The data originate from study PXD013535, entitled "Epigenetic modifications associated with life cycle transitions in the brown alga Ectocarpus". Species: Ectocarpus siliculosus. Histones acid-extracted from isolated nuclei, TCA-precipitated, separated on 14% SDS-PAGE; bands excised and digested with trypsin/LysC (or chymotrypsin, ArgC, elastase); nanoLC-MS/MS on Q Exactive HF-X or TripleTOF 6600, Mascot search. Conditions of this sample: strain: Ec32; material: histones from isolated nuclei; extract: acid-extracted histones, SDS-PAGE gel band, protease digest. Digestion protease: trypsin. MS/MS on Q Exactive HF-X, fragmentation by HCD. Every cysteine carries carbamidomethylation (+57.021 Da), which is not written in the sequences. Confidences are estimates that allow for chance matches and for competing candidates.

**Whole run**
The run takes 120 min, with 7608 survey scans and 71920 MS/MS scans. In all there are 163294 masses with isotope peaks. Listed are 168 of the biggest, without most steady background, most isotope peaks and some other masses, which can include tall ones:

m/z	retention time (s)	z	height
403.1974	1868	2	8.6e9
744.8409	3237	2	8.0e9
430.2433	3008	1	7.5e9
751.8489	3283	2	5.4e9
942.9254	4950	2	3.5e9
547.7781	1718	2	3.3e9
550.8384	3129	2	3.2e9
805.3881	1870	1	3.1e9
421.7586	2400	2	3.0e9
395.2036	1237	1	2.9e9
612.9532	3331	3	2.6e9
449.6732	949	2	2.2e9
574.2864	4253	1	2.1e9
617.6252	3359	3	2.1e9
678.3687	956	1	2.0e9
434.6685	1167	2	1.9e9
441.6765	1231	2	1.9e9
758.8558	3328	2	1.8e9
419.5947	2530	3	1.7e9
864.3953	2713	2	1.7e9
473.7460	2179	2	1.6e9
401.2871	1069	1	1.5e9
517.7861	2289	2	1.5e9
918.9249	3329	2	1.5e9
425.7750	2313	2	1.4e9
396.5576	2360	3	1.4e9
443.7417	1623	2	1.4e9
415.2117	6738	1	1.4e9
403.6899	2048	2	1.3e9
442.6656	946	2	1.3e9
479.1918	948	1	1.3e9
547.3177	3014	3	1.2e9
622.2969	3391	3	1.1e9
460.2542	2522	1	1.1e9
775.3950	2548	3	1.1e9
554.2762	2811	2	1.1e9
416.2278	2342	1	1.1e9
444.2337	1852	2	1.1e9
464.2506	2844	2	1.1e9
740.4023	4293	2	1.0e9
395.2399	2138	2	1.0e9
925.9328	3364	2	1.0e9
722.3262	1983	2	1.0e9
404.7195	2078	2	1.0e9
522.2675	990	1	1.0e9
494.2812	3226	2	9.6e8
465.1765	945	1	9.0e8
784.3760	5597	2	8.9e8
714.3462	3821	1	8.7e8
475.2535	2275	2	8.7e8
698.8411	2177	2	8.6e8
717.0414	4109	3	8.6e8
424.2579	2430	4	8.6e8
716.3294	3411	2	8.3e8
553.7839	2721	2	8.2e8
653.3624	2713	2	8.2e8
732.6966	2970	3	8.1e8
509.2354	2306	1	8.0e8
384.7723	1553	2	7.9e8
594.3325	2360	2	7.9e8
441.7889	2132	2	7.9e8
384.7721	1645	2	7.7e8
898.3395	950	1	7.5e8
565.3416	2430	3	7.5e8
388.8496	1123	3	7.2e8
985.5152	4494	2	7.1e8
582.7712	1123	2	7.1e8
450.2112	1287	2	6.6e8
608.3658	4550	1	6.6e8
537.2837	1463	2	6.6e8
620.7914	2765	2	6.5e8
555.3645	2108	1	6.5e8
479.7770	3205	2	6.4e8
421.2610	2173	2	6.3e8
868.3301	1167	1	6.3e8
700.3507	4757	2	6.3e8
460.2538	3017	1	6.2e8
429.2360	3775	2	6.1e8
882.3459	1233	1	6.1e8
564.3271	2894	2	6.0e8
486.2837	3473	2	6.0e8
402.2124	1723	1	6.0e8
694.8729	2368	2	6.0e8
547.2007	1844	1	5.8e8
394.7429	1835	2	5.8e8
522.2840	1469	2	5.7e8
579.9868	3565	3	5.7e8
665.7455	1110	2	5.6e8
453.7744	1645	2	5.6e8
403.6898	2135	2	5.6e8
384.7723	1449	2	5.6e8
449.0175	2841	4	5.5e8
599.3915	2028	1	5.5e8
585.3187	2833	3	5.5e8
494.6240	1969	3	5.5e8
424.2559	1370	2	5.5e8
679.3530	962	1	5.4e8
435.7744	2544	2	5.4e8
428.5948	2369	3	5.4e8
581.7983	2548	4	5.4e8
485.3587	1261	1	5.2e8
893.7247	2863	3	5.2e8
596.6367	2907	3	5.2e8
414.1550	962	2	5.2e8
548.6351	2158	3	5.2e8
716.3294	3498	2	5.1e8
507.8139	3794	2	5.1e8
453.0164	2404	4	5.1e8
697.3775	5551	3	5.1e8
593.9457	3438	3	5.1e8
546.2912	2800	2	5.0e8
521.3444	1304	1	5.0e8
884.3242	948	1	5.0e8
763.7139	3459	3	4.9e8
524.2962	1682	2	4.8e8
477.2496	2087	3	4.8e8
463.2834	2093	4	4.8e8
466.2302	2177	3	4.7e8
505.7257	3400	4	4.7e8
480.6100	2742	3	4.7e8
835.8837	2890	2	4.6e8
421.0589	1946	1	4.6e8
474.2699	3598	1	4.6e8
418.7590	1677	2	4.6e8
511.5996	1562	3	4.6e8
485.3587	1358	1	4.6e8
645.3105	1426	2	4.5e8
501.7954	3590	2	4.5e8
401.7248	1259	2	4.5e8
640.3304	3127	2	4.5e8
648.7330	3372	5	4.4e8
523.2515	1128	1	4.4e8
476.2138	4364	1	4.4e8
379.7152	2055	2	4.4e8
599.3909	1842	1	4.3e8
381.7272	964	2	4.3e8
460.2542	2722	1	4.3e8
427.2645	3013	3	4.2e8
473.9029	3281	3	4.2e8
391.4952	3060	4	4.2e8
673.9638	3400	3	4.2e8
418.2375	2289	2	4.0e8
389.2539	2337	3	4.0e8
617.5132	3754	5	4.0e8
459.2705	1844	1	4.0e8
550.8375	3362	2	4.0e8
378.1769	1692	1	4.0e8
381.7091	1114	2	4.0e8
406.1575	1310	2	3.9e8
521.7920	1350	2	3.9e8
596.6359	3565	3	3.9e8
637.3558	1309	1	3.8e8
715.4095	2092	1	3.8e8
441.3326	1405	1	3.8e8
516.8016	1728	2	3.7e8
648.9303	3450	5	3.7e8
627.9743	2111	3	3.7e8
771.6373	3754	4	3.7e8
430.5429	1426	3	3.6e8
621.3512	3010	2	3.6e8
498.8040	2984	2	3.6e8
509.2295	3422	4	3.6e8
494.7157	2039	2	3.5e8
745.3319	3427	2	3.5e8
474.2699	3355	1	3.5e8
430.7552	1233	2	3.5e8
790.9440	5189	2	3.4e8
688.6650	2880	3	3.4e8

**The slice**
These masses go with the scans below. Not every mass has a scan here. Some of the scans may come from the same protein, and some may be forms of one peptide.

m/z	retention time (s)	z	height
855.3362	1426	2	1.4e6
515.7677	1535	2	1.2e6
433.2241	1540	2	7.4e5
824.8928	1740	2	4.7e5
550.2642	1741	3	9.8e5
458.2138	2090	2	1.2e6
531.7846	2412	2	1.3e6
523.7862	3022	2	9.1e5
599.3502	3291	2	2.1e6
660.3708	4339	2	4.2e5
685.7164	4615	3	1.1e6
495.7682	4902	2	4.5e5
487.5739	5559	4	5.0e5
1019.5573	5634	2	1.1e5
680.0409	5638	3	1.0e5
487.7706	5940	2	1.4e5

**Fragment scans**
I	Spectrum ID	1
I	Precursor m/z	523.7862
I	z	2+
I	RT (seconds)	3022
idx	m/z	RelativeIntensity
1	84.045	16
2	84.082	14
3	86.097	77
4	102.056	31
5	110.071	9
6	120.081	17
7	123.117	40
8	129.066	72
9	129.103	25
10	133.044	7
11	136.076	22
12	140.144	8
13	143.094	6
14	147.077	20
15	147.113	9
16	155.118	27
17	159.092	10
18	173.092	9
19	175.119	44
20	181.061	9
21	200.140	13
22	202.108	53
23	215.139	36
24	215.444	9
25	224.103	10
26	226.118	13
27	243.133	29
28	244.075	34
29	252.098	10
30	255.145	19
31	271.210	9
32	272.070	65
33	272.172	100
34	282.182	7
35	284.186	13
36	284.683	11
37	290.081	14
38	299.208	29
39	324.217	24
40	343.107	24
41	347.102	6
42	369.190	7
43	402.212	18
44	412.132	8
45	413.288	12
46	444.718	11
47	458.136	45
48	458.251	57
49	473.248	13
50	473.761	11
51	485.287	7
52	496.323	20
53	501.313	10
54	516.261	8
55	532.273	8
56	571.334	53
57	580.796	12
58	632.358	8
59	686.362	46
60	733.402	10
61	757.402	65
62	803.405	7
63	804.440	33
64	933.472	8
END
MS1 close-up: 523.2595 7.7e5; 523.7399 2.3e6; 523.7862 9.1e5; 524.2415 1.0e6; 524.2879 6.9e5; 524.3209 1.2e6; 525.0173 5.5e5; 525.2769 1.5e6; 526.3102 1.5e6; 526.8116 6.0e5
Hits:
- LEATMLNVR - firm
Source protein: ND11 homolog, NADH dehydrogenase (Ubiquinone) subunit 11 (ND11, D8LJZ5)
Fragment matches: 175.119 -> y1 | 501.313 -> y4 | 632.358 -> y5 | 733.402 -> y6 | 804.440 -> y7 | 933.472 -> y8 | 243.133 -> b2 | 215.139 -> a2 | 84.045 -> imm. E-H2O | 86.097 -> imm. L/I | 102.056 -> imm. E

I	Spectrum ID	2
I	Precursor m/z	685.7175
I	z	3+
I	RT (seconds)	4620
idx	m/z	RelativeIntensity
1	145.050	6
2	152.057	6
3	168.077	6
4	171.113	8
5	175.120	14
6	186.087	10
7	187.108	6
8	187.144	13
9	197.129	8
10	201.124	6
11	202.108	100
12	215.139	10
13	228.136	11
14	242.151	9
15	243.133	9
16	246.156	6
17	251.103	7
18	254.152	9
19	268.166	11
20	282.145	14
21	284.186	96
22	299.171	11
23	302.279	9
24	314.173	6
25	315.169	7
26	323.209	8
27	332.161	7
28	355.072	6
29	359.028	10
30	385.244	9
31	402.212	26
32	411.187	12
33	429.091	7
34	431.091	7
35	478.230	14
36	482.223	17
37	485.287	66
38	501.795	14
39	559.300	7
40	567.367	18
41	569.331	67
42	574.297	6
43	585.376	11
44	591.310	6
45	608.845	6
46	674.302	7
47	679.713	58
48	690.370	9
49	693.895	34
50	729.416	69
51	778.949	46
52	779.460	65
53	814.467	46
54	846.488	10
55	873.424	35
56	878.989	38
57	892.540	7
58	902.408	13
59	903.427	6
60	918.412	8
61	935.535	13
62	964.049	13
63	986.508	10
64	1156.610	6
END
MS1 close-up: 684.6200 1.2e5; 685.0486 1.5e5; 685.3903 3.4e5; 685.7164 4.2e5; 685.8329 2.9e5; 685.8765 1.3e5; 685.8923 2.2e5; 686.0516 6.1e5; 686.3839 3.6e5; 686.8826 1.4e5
Hits:
- QGLEAVAGLVDRPTAFVVGR - firm
Source protein: ND11 homolog, NADH dehydrogenase (Ubiquinone) subunit 11 (ND11, D8LJZ5)
Fragment matches: 175.120 -> y1 | 846.488 -> y8 | 501.795 -> y9(2+) | 608.845 -> y11(2+) | 693.895 -> y13(2+) | 729.416 -> y14(2+) | 778.949 -> y15(2+) | 814.467 -> y16(2+) | 878.989 -> y17(2+) | 935.535 -> y18(2+) | 964.049 -> y19(2+) | 186.087 -> b2 | 299.171 -> b3 | 168.077 -> b2-H2O | 282.145 -> b3-NH3 | 411.187 -> b4-NH3 | 482.223 -> b5-NH3 | 679.713 -> precursor-H2O(3+) | 228.136 -> internal VAG | 242.151 -> internal AVA | 314.173 -> internal LEA

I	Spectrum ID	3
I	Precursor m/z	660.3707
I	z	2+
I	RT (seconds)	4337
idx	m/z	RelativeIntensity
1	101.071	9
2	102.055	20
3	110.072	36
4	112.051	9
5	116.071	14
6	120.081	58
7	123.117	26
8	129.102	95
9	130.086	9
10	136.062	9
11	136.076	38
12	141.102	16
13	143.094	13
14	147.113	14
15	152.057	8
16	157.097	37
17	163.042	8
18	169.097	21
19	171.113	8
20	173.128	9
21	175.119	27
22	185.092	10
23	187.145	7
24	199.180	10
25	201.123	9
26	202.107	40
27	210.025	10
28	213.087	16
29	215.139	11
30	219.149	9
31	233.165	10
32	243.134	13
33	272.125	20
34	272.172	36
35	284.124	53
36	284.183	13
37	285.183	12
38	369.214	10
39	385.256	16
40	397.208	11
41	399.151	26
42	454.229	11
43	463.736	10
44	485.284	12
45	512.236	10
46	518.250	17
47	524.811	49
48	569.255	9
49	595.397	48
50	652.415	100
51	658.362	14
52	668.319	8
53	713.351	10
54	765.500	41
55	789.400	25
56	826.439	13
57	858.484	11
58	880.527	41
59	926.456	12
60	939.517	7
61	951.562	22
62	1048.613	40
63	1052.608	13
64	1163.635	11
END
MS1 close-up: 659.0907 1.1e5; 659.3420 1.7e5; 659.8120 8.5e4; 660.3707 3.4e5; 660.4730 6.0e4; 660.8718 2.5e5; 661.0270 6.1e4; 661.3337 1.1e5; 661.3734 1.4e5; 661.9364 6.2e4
Hits:
- GVDPADLGPILPR - firm
Source protein: Pheophorbide a oxygenase, putative chloroplast (PAO2, D7FSH5)
Fragment matches: 175.119 -> y1 | 272.172 -> y2 | 385.256 -> y3 | 595.397 -> y5 | 652.415 -> y6 | 765.500 -> y7 | 880.527 -> y8 | 951.562 -> y9 | 1048.613 -> y10 | 524.811 -> y10(2+) | 1163.635 -> y11 | 157.097 -> b2 | 272.125 -> b3 | 668.319 -> b7 | 129.102 -> a2 | 141.102 -> internal PA-CO | 169.097 -> internal PA | 171.113 -> internal LG | 185.092 -> internal DP-CO | 213.087 -> internal DP | 284.124 -> internal DPA | 397.208 -> internal PADL | 399.151 -> internal DPAD | 454.229 -> internal PADLG

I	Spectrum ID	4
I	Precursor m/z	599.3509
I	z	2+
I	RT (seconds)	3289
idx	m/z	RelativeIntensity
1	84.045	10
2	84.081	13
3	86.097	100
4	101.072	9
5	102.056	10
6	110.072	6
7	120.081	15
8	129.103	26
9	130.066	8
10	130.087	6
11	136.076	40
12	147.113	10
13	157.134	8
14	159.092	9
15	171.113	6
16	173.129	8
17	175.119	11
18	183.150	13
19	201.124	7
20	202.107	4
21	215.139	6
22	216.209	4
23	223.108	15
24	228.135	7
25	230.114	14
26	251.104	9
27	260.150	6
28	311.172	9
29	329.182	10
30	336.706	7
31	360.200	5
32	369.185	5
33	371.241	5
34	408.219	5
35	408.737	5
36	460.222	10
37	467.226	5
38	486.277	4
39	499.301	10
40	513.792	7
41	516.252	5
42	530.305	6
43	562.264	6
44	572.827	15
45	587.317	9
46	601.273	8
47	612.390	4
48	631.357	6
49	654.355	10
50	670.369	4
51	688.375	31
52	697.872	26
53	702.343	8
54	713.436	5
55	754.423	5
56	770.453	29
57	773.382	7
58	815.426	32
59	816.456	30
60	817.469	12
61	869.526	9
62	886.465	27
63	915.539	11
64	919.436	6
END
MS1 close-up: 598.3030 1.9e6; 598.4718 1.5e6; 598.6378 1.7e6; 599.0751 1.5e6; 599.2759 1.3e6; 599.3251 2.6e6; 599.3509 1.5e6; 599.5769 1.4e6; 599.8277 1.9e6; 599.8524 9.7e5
Hits:
- GGLTVGTIGAPVR - firm
Source protein: ND11 homolog, NADH dehydrogenase (Ubiquinone) subunit 11 (ND11, D8LJZ5)
Fragment matches: 175.119 -> y1 | 371.241 -> y3 | 499.301 -> y5 | 612.390 -> y6 | 713.436 -> y7 | 770.453 -> y8 | 869.526 -> y9 | 228.135 -> b3 | 329.182 -> b4 | 311.172 -> b4-H2O | 86.097 -> imm. L/I

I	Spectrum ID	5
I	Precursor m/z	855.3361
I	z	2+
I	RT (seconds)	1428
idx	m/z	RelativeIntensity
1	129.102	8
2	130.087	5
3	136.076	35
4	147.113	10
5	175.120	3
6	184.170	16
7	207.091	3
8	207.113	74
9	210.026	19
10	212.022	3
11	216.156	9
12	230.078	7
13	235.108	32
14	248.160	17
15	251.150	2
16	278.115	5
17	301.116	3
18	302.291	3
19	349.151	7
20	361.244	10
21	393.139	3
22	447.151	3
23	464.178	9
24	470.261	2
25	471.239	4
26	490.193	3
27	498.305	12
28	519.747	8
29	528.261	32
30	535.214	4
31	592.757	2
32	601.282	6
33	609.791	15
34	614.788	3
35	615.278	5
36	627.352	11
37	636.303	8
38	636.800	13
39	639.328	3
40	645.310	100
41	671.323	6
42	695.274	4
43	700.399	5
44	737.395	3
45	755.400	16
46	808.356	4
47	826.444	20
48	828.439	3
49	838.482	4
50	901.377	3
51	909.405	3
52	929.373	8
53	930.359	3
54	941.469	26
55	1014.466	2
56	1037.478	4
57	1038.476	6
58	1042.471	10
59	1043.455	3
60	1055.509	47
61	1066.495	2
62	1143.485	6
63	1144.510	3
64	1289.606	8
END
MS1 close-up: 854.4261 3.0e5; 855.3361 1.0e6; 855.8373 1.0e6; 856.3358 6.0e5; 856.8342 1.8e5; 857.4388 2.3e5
Hits: no reliable match

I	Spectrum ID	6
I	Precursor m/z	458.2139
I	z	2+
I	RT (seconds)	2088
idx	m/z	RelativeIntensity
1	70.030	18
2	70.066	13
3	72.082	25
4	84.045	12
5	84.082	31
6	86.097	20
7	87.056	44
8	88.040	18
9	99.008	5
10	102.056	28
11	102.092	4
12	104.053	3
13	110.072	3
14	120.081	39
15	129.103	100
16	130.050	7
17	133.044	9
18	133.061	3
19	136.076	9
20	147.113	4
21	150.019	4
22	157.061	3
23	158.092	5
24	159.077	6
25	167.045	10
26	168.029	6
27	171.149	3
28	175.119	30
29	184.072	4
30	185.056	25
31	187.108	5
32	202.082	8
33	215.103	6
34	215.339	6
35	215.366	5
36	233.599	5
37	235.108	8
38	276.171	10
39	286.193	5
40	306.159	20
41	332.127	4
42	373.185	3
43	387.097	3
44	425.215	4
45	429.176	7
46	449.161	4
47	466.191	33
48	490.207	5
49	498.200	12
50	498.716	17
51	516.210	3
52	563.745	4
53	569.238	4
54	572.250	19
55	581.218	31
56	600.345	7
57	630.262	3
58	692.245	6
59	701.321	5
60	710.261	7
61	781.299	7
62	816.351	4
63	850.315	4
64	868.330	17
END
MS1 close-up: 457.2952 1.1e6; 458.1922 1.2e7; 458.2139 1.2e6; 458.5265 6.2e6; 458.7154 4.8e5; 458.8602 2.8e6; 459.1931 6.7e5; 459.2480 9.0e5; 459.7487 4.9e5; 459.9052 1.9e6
Hits:
- VDEFYSR - tentative
Source protein: Calcium homeostasis endoplasmic reticulum protein (Esi_0152_0023, D8LFV9), if the peptide is right
Fragment matches: 175.119 -> y1 | 425.215 -> y3 | 701.321 -> y5 | 816.351 -> y6 | 215.103 -> b2 | 158.092 -> y1-NH3 | 187.108 -> a2 | 72.082 -> imm. V | 84.045 -> imm. E-H2O | 88.040 -> imm. D | 102.056 -> imm. E | 120.081 -> imm. F | 136.076 -> imm. Y

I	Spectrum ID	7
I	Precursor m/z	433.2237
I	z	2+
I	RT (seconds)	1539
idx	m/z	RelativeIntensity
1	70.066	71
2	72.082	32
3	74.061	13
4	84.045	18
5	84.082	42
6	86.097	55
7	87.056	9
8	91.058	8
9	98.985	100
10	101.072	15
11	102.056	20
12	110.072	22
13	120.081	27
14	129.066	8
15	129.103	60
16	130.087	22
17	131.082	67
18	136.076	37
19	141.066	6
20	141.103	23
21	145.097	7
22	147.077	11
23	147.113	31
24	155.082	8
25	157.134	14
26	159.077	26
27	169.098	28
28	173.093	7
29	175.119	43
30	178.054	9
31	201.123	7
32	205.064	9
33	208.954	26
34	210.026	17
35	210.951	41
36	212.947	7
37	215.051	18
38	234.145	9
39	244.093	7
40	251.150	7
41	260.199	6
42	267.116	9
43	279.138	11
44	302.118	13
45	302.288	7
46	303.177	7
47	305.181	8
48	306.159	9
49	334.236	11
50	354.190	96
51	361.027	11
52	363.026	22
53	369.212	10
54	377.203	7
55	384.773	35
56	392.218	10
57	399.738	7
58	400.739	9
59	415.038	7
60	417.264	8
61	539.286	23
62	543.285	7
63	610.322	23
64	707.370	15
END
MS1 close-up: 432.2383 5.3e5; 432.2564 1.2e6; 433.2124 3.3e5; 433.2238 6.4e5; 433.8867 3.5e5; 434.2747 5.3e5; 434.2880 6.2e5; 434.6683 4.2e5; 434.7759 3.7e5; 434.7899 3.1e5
Hits:
- SAPAFSASK - firm
Source protein: LsmAD domain-containing protein (Esi_0003_0075, D7FVW6)
Fragment matches: 147.113 -> y1 | 234.145 -> y2 | 305.181 -> y3 | 392.218 -> y4 | 539.286 -> y5 | 610.322 -> y6 | 707.370 -> y7 | 354.190 -> y7(2+) | 159.077 -> b2 | 129.103 -> y1-H2O | 130.087 -> y1-NH3 | 141.066 -> b2-H2O | 131.082 -> a2 | 70.066 -> imm. P | 84.082 -> imm. K-NH3 | 120.081 -> imm. F

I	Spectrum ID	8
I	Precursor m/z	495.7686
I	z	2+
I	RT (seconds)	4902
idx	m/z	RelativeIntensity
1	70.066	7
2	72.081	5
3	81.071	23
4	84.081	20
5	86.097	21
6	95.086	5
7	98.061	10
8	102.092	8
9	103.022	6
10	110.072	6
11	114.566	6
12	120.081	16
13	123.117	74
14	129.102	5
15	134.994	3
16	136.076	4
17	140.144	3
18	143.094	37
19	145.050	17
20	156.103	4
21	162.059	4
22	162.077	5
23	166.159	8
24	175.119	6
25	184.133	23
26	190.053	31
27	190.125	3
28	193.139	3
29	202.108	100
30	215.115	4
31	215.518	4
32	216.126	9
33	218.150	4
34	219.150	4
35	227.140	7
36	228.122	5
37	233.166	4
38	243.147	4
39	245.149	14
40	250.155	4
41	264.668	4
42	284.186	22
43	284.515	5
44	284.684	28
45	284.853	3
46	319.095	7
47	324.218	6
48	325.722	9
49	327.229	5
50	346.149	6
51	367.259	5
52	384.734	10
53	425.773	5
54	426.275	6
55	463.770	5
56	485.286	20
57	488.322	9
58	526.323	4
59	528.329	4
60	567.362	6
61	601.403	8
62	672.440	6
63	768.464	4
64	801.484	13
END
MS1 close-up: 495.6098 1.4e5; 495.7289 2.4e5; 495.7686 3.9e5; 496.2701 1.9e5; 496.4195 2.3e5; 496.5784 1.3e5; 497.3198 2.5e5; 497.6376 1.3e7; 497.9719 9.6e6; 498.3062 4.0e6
Hits:
- [Acetyl]-M[Oxidation]EALSLLR - good
Source protein: RNA pol II accessory factor, Cdc73 family protein (Esi_0022_0161, D8LIK5)
Fragment matches: 175.119 -> y1 | 488.322 -> y4 | 601.403 -> y5 | 672.440 -> y6 | 801.484 -> y7 | 190.053 -> b1 | 319.095 -> b2 | 162.059 -> a1 | 463.770 -> precursor-CH4SO(2+) | 86.097 -> imm. L/I

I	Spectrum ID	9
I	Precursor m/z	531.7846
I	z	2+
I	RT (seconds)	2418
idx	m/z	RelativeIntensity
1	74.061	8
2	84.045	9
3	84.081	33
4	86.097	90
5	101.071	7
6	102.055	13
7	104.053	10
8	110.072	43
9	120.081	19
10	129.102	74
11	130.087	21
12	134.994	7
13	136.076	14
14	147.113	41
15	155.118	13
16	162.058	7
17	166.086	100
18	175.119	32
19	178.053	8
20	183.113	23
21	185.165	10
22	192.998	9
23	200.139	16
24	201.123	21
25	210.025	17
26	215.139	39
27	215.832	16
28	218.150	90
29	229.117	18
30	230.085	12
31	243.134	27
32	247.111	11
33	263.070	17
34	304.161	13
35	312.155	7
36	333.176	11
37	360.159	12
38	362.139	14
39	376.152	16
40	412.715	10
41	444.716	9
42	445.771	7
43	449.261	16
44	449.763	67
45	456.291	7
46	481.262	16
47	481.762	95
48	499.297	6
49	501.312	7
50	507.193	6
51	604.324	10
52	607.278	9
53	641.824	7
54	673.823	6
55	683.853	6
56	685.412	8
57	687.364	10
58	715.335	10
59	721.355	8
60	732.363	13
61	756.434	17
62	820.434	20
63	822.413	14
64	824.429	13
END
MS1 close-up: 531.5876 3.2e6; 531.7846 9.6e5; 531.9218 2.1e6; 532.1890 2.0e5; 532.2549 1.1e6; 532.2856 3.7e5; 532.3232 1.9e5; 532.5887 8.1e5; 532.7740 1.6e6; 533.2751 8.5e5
Against scan 1, the neutral mass is about 16.00 Da heavier. Recurring here: scan 1's b2, y1 and y4. Moved by the same mass: scan 1's y7 to 820.434.
Hits:
- LEATM[Oxidation]LNVR - good
Source protein: ND11 homolog, NADH dehydrogenase (Ubiquinone) subunit 11 (ND11, D8LJZ5)
Fragment matches: 175.119 -> y1 | 501.312 -> y4 | 820.434 -> y7 | 243.134 -> b2 | 732.363 -> y6-NH3 | 756.434 -> y7-CH4SO | 215.139 -> a2 | 74.061 -> imm. T | 84.045 -> imm. E-H2O | 86.097 -> imm. L/I | 102.055 -> imm. E | 104.053 -> imm. M

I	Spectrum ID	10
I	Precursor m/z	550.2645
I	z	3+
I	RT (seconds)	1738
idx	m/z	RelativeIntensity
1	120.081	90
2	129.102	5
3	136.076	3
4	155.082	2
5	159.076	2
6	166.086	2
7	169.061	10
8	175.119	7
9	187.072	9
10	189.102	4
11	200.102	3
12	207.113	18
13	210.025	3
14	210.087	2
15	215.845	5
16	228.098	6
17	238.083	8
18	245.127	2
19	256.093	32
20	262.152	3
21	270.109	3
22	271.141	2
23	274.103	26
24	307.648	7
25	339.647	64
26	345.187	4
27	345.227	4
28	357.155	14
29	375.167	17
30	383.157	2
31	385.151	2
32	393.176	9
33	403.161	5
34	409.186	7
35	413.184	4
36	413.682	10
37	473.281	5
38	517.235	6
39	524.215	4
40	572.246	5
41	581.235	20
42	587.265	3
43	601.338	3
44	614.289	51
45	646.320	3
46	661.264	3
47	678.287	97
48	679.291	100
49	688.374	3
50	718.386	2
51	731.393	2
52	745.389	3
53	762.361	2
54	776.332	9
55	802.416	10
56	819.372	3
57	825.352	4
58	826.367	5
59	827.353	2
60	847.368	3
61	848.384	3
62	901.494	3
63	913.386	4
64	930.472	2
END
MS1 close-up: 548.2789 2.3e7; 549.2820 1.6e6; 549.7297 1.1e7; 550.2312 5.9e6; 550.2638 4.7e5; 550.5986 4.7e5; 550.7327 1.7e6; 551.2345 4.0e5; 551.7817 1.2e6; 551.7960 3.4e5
Hits:
- NRDEGFGAGGSQQGLR - firm
Source protein: Calcium homeostasis endoplasmic reticulum protein (Esi_0152_0023, D8LFV9)
Fragment matches: 175.119 -> y1 | 345.227 -> y3 | 473.281 -> y4 | 601.338 -> y5 | 688.374 -> y6 | 745.389 -> y7 | 802.416 -> y8 | 930.472 -> y10 | 572.246 -> b5 | 776.332 -> b7 | 847.368 -> b8 | 819.372 -> a8 | 120.081 -> imm. F
Probably mixed in: EGSFPGDM[Oxidation]SR, charge 2, m/z 549.73; its peaks: 187.072 -> b2 | 262.152 -> y2 | 274.103 -> b3 | 409.186 -> y3 | 524.215 -> y4 | 581.235 -> y5 | 678.287 -> y6 | 825.352 -> y7

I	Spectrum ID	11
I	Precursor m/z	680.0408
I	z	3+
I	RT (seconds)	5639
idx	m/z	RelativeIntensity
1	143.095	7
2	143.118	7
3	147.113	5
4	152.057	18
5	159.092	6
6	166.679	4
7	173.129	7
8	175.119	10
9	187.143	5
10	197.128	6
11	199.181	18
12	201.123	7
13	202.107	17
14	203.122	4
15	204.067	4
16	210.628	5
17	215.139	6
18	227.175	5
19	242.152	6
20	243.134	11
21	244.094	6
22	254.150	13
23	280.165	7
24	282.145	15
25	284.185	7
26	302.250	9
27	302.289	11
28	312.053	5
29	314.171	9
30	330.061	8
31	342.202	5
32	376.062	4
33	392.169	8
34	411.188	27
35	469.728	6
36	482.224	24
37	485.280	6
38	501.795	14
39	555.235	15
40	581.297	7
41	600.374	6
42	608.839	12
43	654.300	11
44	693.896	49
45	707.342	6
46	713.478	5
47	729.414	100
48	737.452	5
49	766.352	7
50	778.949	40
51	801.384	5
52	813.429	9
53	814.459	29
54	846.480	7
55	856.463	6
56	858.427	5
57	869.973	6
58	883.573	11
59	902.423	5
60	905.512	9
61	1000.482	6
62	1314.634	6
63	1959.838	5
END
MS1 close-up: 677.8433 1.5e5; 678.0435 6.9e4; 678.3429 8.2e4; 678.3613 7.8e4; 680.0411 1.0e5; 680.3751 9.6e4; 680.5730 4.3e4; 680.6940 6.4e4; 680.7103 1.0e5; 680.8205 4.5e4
Against scan 2, the neutral mass is about 17.03 Da lighter. Recurring here: scan 2's y1, y8, y9(2+), y11(2+), y13(2+), y14(2+), y15(2+) and y16(2+). Moved by the same mass: that scan's b3 to 282.145.
Hits:
- [Gln->pyro-Glu]-QGLEAVAGLVDRPTAFVVGR - good
Source protein: ND11 homolog, NADH dehydrogenase (Ubiquinone) subunit 11 (ND11, D8LJZ5)
Fragment matches: 175.119 -> y1 | 846.480 -> y8 | 501.795 -> y9(2+) | 608.839 -> y11(2+) | 693.896 -> y13(2+) | 729.414 -> y14(2+) | 778.949 -> y15(2+) | 814.459 -> y16(2+) | 282.145 -> b3 | 411.188 -> b4 | 482.224 -> b5 | 581.297 -> b6 | 254.150 -> a3 | 215.139 -> internal LE-CO | 243.134 -> internal LE | 314.171 -> internal LEA

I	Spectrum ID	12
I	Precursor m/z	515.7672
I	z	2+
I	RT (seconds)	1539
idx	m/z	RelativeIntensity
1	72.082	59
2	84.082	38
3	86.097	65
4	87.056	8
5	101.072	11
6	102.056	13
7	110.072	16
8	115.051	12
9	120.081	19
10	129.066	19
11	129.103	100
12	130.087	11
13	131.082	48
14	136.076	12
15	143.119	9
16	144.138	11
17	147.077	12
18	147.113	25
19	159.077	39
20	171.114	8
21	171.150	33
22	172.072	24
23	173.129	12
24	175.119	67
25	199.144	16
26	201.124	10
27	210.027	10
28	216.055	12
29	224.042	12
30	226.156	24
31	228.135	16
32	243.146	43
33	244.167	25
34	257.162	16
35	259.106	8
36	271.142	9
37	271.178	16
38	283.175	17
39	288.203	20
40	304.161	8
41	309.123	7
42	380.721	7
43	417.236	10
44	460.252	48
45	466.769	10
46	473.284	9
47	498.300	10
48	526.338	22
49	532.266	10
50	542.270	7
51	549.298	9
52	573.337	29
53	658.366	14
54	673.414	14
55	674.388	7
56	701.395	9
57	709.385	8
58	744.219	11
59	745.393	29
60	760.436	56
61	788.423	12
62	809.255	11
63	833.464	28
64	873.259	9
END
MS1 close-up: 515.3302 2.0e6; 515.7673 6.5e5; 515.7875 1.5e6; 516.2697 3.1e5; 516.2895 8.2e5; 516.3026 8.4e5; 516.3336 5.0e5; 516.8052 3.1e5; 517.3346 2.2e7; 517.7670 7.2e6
Hits:
- AGGGSQLGVER - firm
Source protein: LsmAD domain-containing protein (Esi_0003_0075, D7FVW6)
Fragment matches: 175.119 -> y1 | 304.161 -> y2 | 460.252 -> y4 | 573.337 -> y5 | 701.395 -> y6 | 788.423 -> y7 | 129.066 -> b2 | 101.072 -> a2 | 172.072 -> internal GGG | 259.106 -> internal GGGS | 72.082 -> imm. V | 86.097 -> imm. L/I | 102.056 -> imm. E

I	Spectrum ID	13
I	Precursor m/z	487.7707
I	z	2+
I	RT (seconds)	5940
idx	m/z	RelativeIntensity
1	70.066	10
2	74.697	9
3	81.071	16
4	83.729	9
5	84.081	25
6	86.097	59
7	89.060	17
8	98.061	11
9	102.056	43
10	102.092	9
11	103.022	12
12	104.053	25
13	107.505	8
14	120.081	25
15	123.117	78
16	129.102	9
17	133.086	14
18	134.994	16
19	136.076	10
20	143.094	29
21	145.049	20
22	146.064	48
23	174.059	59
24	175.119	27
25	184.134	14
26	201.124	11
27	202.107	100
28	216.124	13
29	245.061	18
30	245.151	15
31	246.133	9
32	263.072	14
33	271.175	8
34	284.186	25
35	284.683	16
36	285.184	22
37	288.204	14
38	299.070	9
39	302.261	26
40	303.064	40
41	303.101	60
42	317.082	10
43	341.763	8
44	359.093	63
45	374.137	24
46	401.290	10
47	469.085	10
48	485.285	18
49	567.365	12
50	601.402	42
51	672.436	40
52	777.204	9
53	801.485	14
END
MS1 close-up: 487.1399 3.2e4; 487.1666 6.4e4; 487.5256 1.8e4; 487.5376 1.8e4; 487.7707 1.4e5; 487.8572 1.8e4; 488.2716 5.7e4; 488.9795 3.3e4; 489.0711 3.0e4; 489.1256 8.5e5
Against scan 8, this peptide measures about 16.00 Da lighter. Recurring here: that scan's y1, y5, y6 and y7. Moved by the same mass: scan 8's b1 to 174.059, b2 to 303.101.
Hits:
- [Acetyl]-MEALSLLR - firm
Source protein: RNA pol II accessory factor, Cdc73 family protein (Esi_0022_0161, D8LIK5)
Fragment matches: 175.119 -> y1 | 288.204 -> y2 | 401.290 -> y3 | 601.402 -> y5 | 672.436 -> y6 | 801.485 -> y7 | 174.059 -> b1 | 303.101 -> b2 | 374.137 -> b3 | 271.175 -> y2-NH3 | 146.064 -> a1 | 86.097 -> imm. L/I | 102.056 -> imm. E | 104.053 -> imm. M

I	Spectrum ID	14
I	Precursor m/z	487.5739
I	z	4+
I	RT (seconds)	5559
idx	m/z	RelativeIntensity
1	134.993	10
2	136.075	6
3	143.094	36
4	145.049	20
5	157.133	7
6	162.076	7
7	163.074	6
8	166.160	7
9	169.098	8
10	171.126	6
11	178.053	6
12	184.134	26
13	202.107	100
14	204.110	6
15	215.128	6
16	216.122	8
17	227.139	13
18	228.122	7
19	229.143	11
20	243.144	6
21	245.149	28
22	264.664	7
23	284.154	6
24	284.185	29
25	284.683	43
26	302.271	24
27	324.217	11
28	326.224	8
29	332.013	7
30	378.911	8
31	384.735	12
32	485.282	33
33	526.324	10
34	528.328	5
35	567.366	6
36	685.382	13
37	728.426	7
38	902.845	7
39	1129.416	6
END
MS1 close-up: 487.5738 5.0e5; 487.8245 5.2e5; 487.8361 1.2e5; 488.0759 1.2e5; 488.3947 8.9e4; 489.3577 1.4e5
Hits: none found

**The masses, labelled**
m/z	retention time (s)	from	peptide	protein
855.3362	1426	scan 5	unknown	-
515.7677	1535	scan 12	AGGGSQLGVER	LsmAD domain-containing protein (D7FVW6)
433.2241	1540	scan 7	SAPAFSASK	LsmAD domain-containing protein (D7FVW6)
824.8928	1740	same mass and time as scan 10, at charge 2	NRDEGFGAGGSQQGLR	Calcium homeostasis endoplasmic reticulum protein (D8LFV9)
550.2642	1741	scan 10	NRDEGFGAGGSQQGLR	Calcium homeostasis endoplasmic reticulum protein (D8LFV9)
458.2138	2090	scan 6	VDEFYSR (only a guess)	Calcium homeostasis endoplasmic reticulum protein (D8LFV9), if the peptide is right
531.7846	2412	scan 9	LEATM[Oxidation]LNVR	ND11
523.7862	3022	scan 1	LEATMLNVR	ND11
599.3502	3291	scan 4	GGLTVGTIGAPVR	ND11
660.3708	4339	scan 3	GVDPADLGPILPR	PAO2
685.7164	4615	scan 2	QGLEAVAGLVDRPTAFVVGR	ND11
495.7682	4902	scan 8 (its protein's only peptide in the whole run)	[Acetyl]-M[Oxidation]EALSLLR	RNA pol II accessory factor, Cdc73 family protein (D8LIK5) (rests on one peptide)
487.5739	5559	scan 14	unknown	-
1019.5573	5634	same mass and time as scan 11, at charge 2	[Gln->pyro-Glu]-QGLEAVAGLVDRPTAFVVGR	ND11
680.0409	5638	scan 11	[Gln->pyro-Glu]-QGLEAVAGLVDRPTAFVVGR	ND11
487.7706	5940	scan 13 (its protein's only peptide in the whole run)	[Acetyl]-MEALSLLR	RNA pol II accessory factor, Cdc73 family protein (D8LIK5) (rests on one peptide)

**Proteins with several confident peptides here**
- Scans 1, 2, 4, 9 and 11: 3 peptides of ND11 homolog, NADH dehydrogenase (Ubiquinone) subunit 11 (ND11, D8LJZ5). These scans cover residues 192-211, 268-276 and 284-296 of its 574 residues.
- Scans 7 and 12: 2 peptides of LsmAD domain-containing protein (Esi_0003_0075, D7FVW6). These scans cover residues 54-62 and 206-216 of its 632 residues.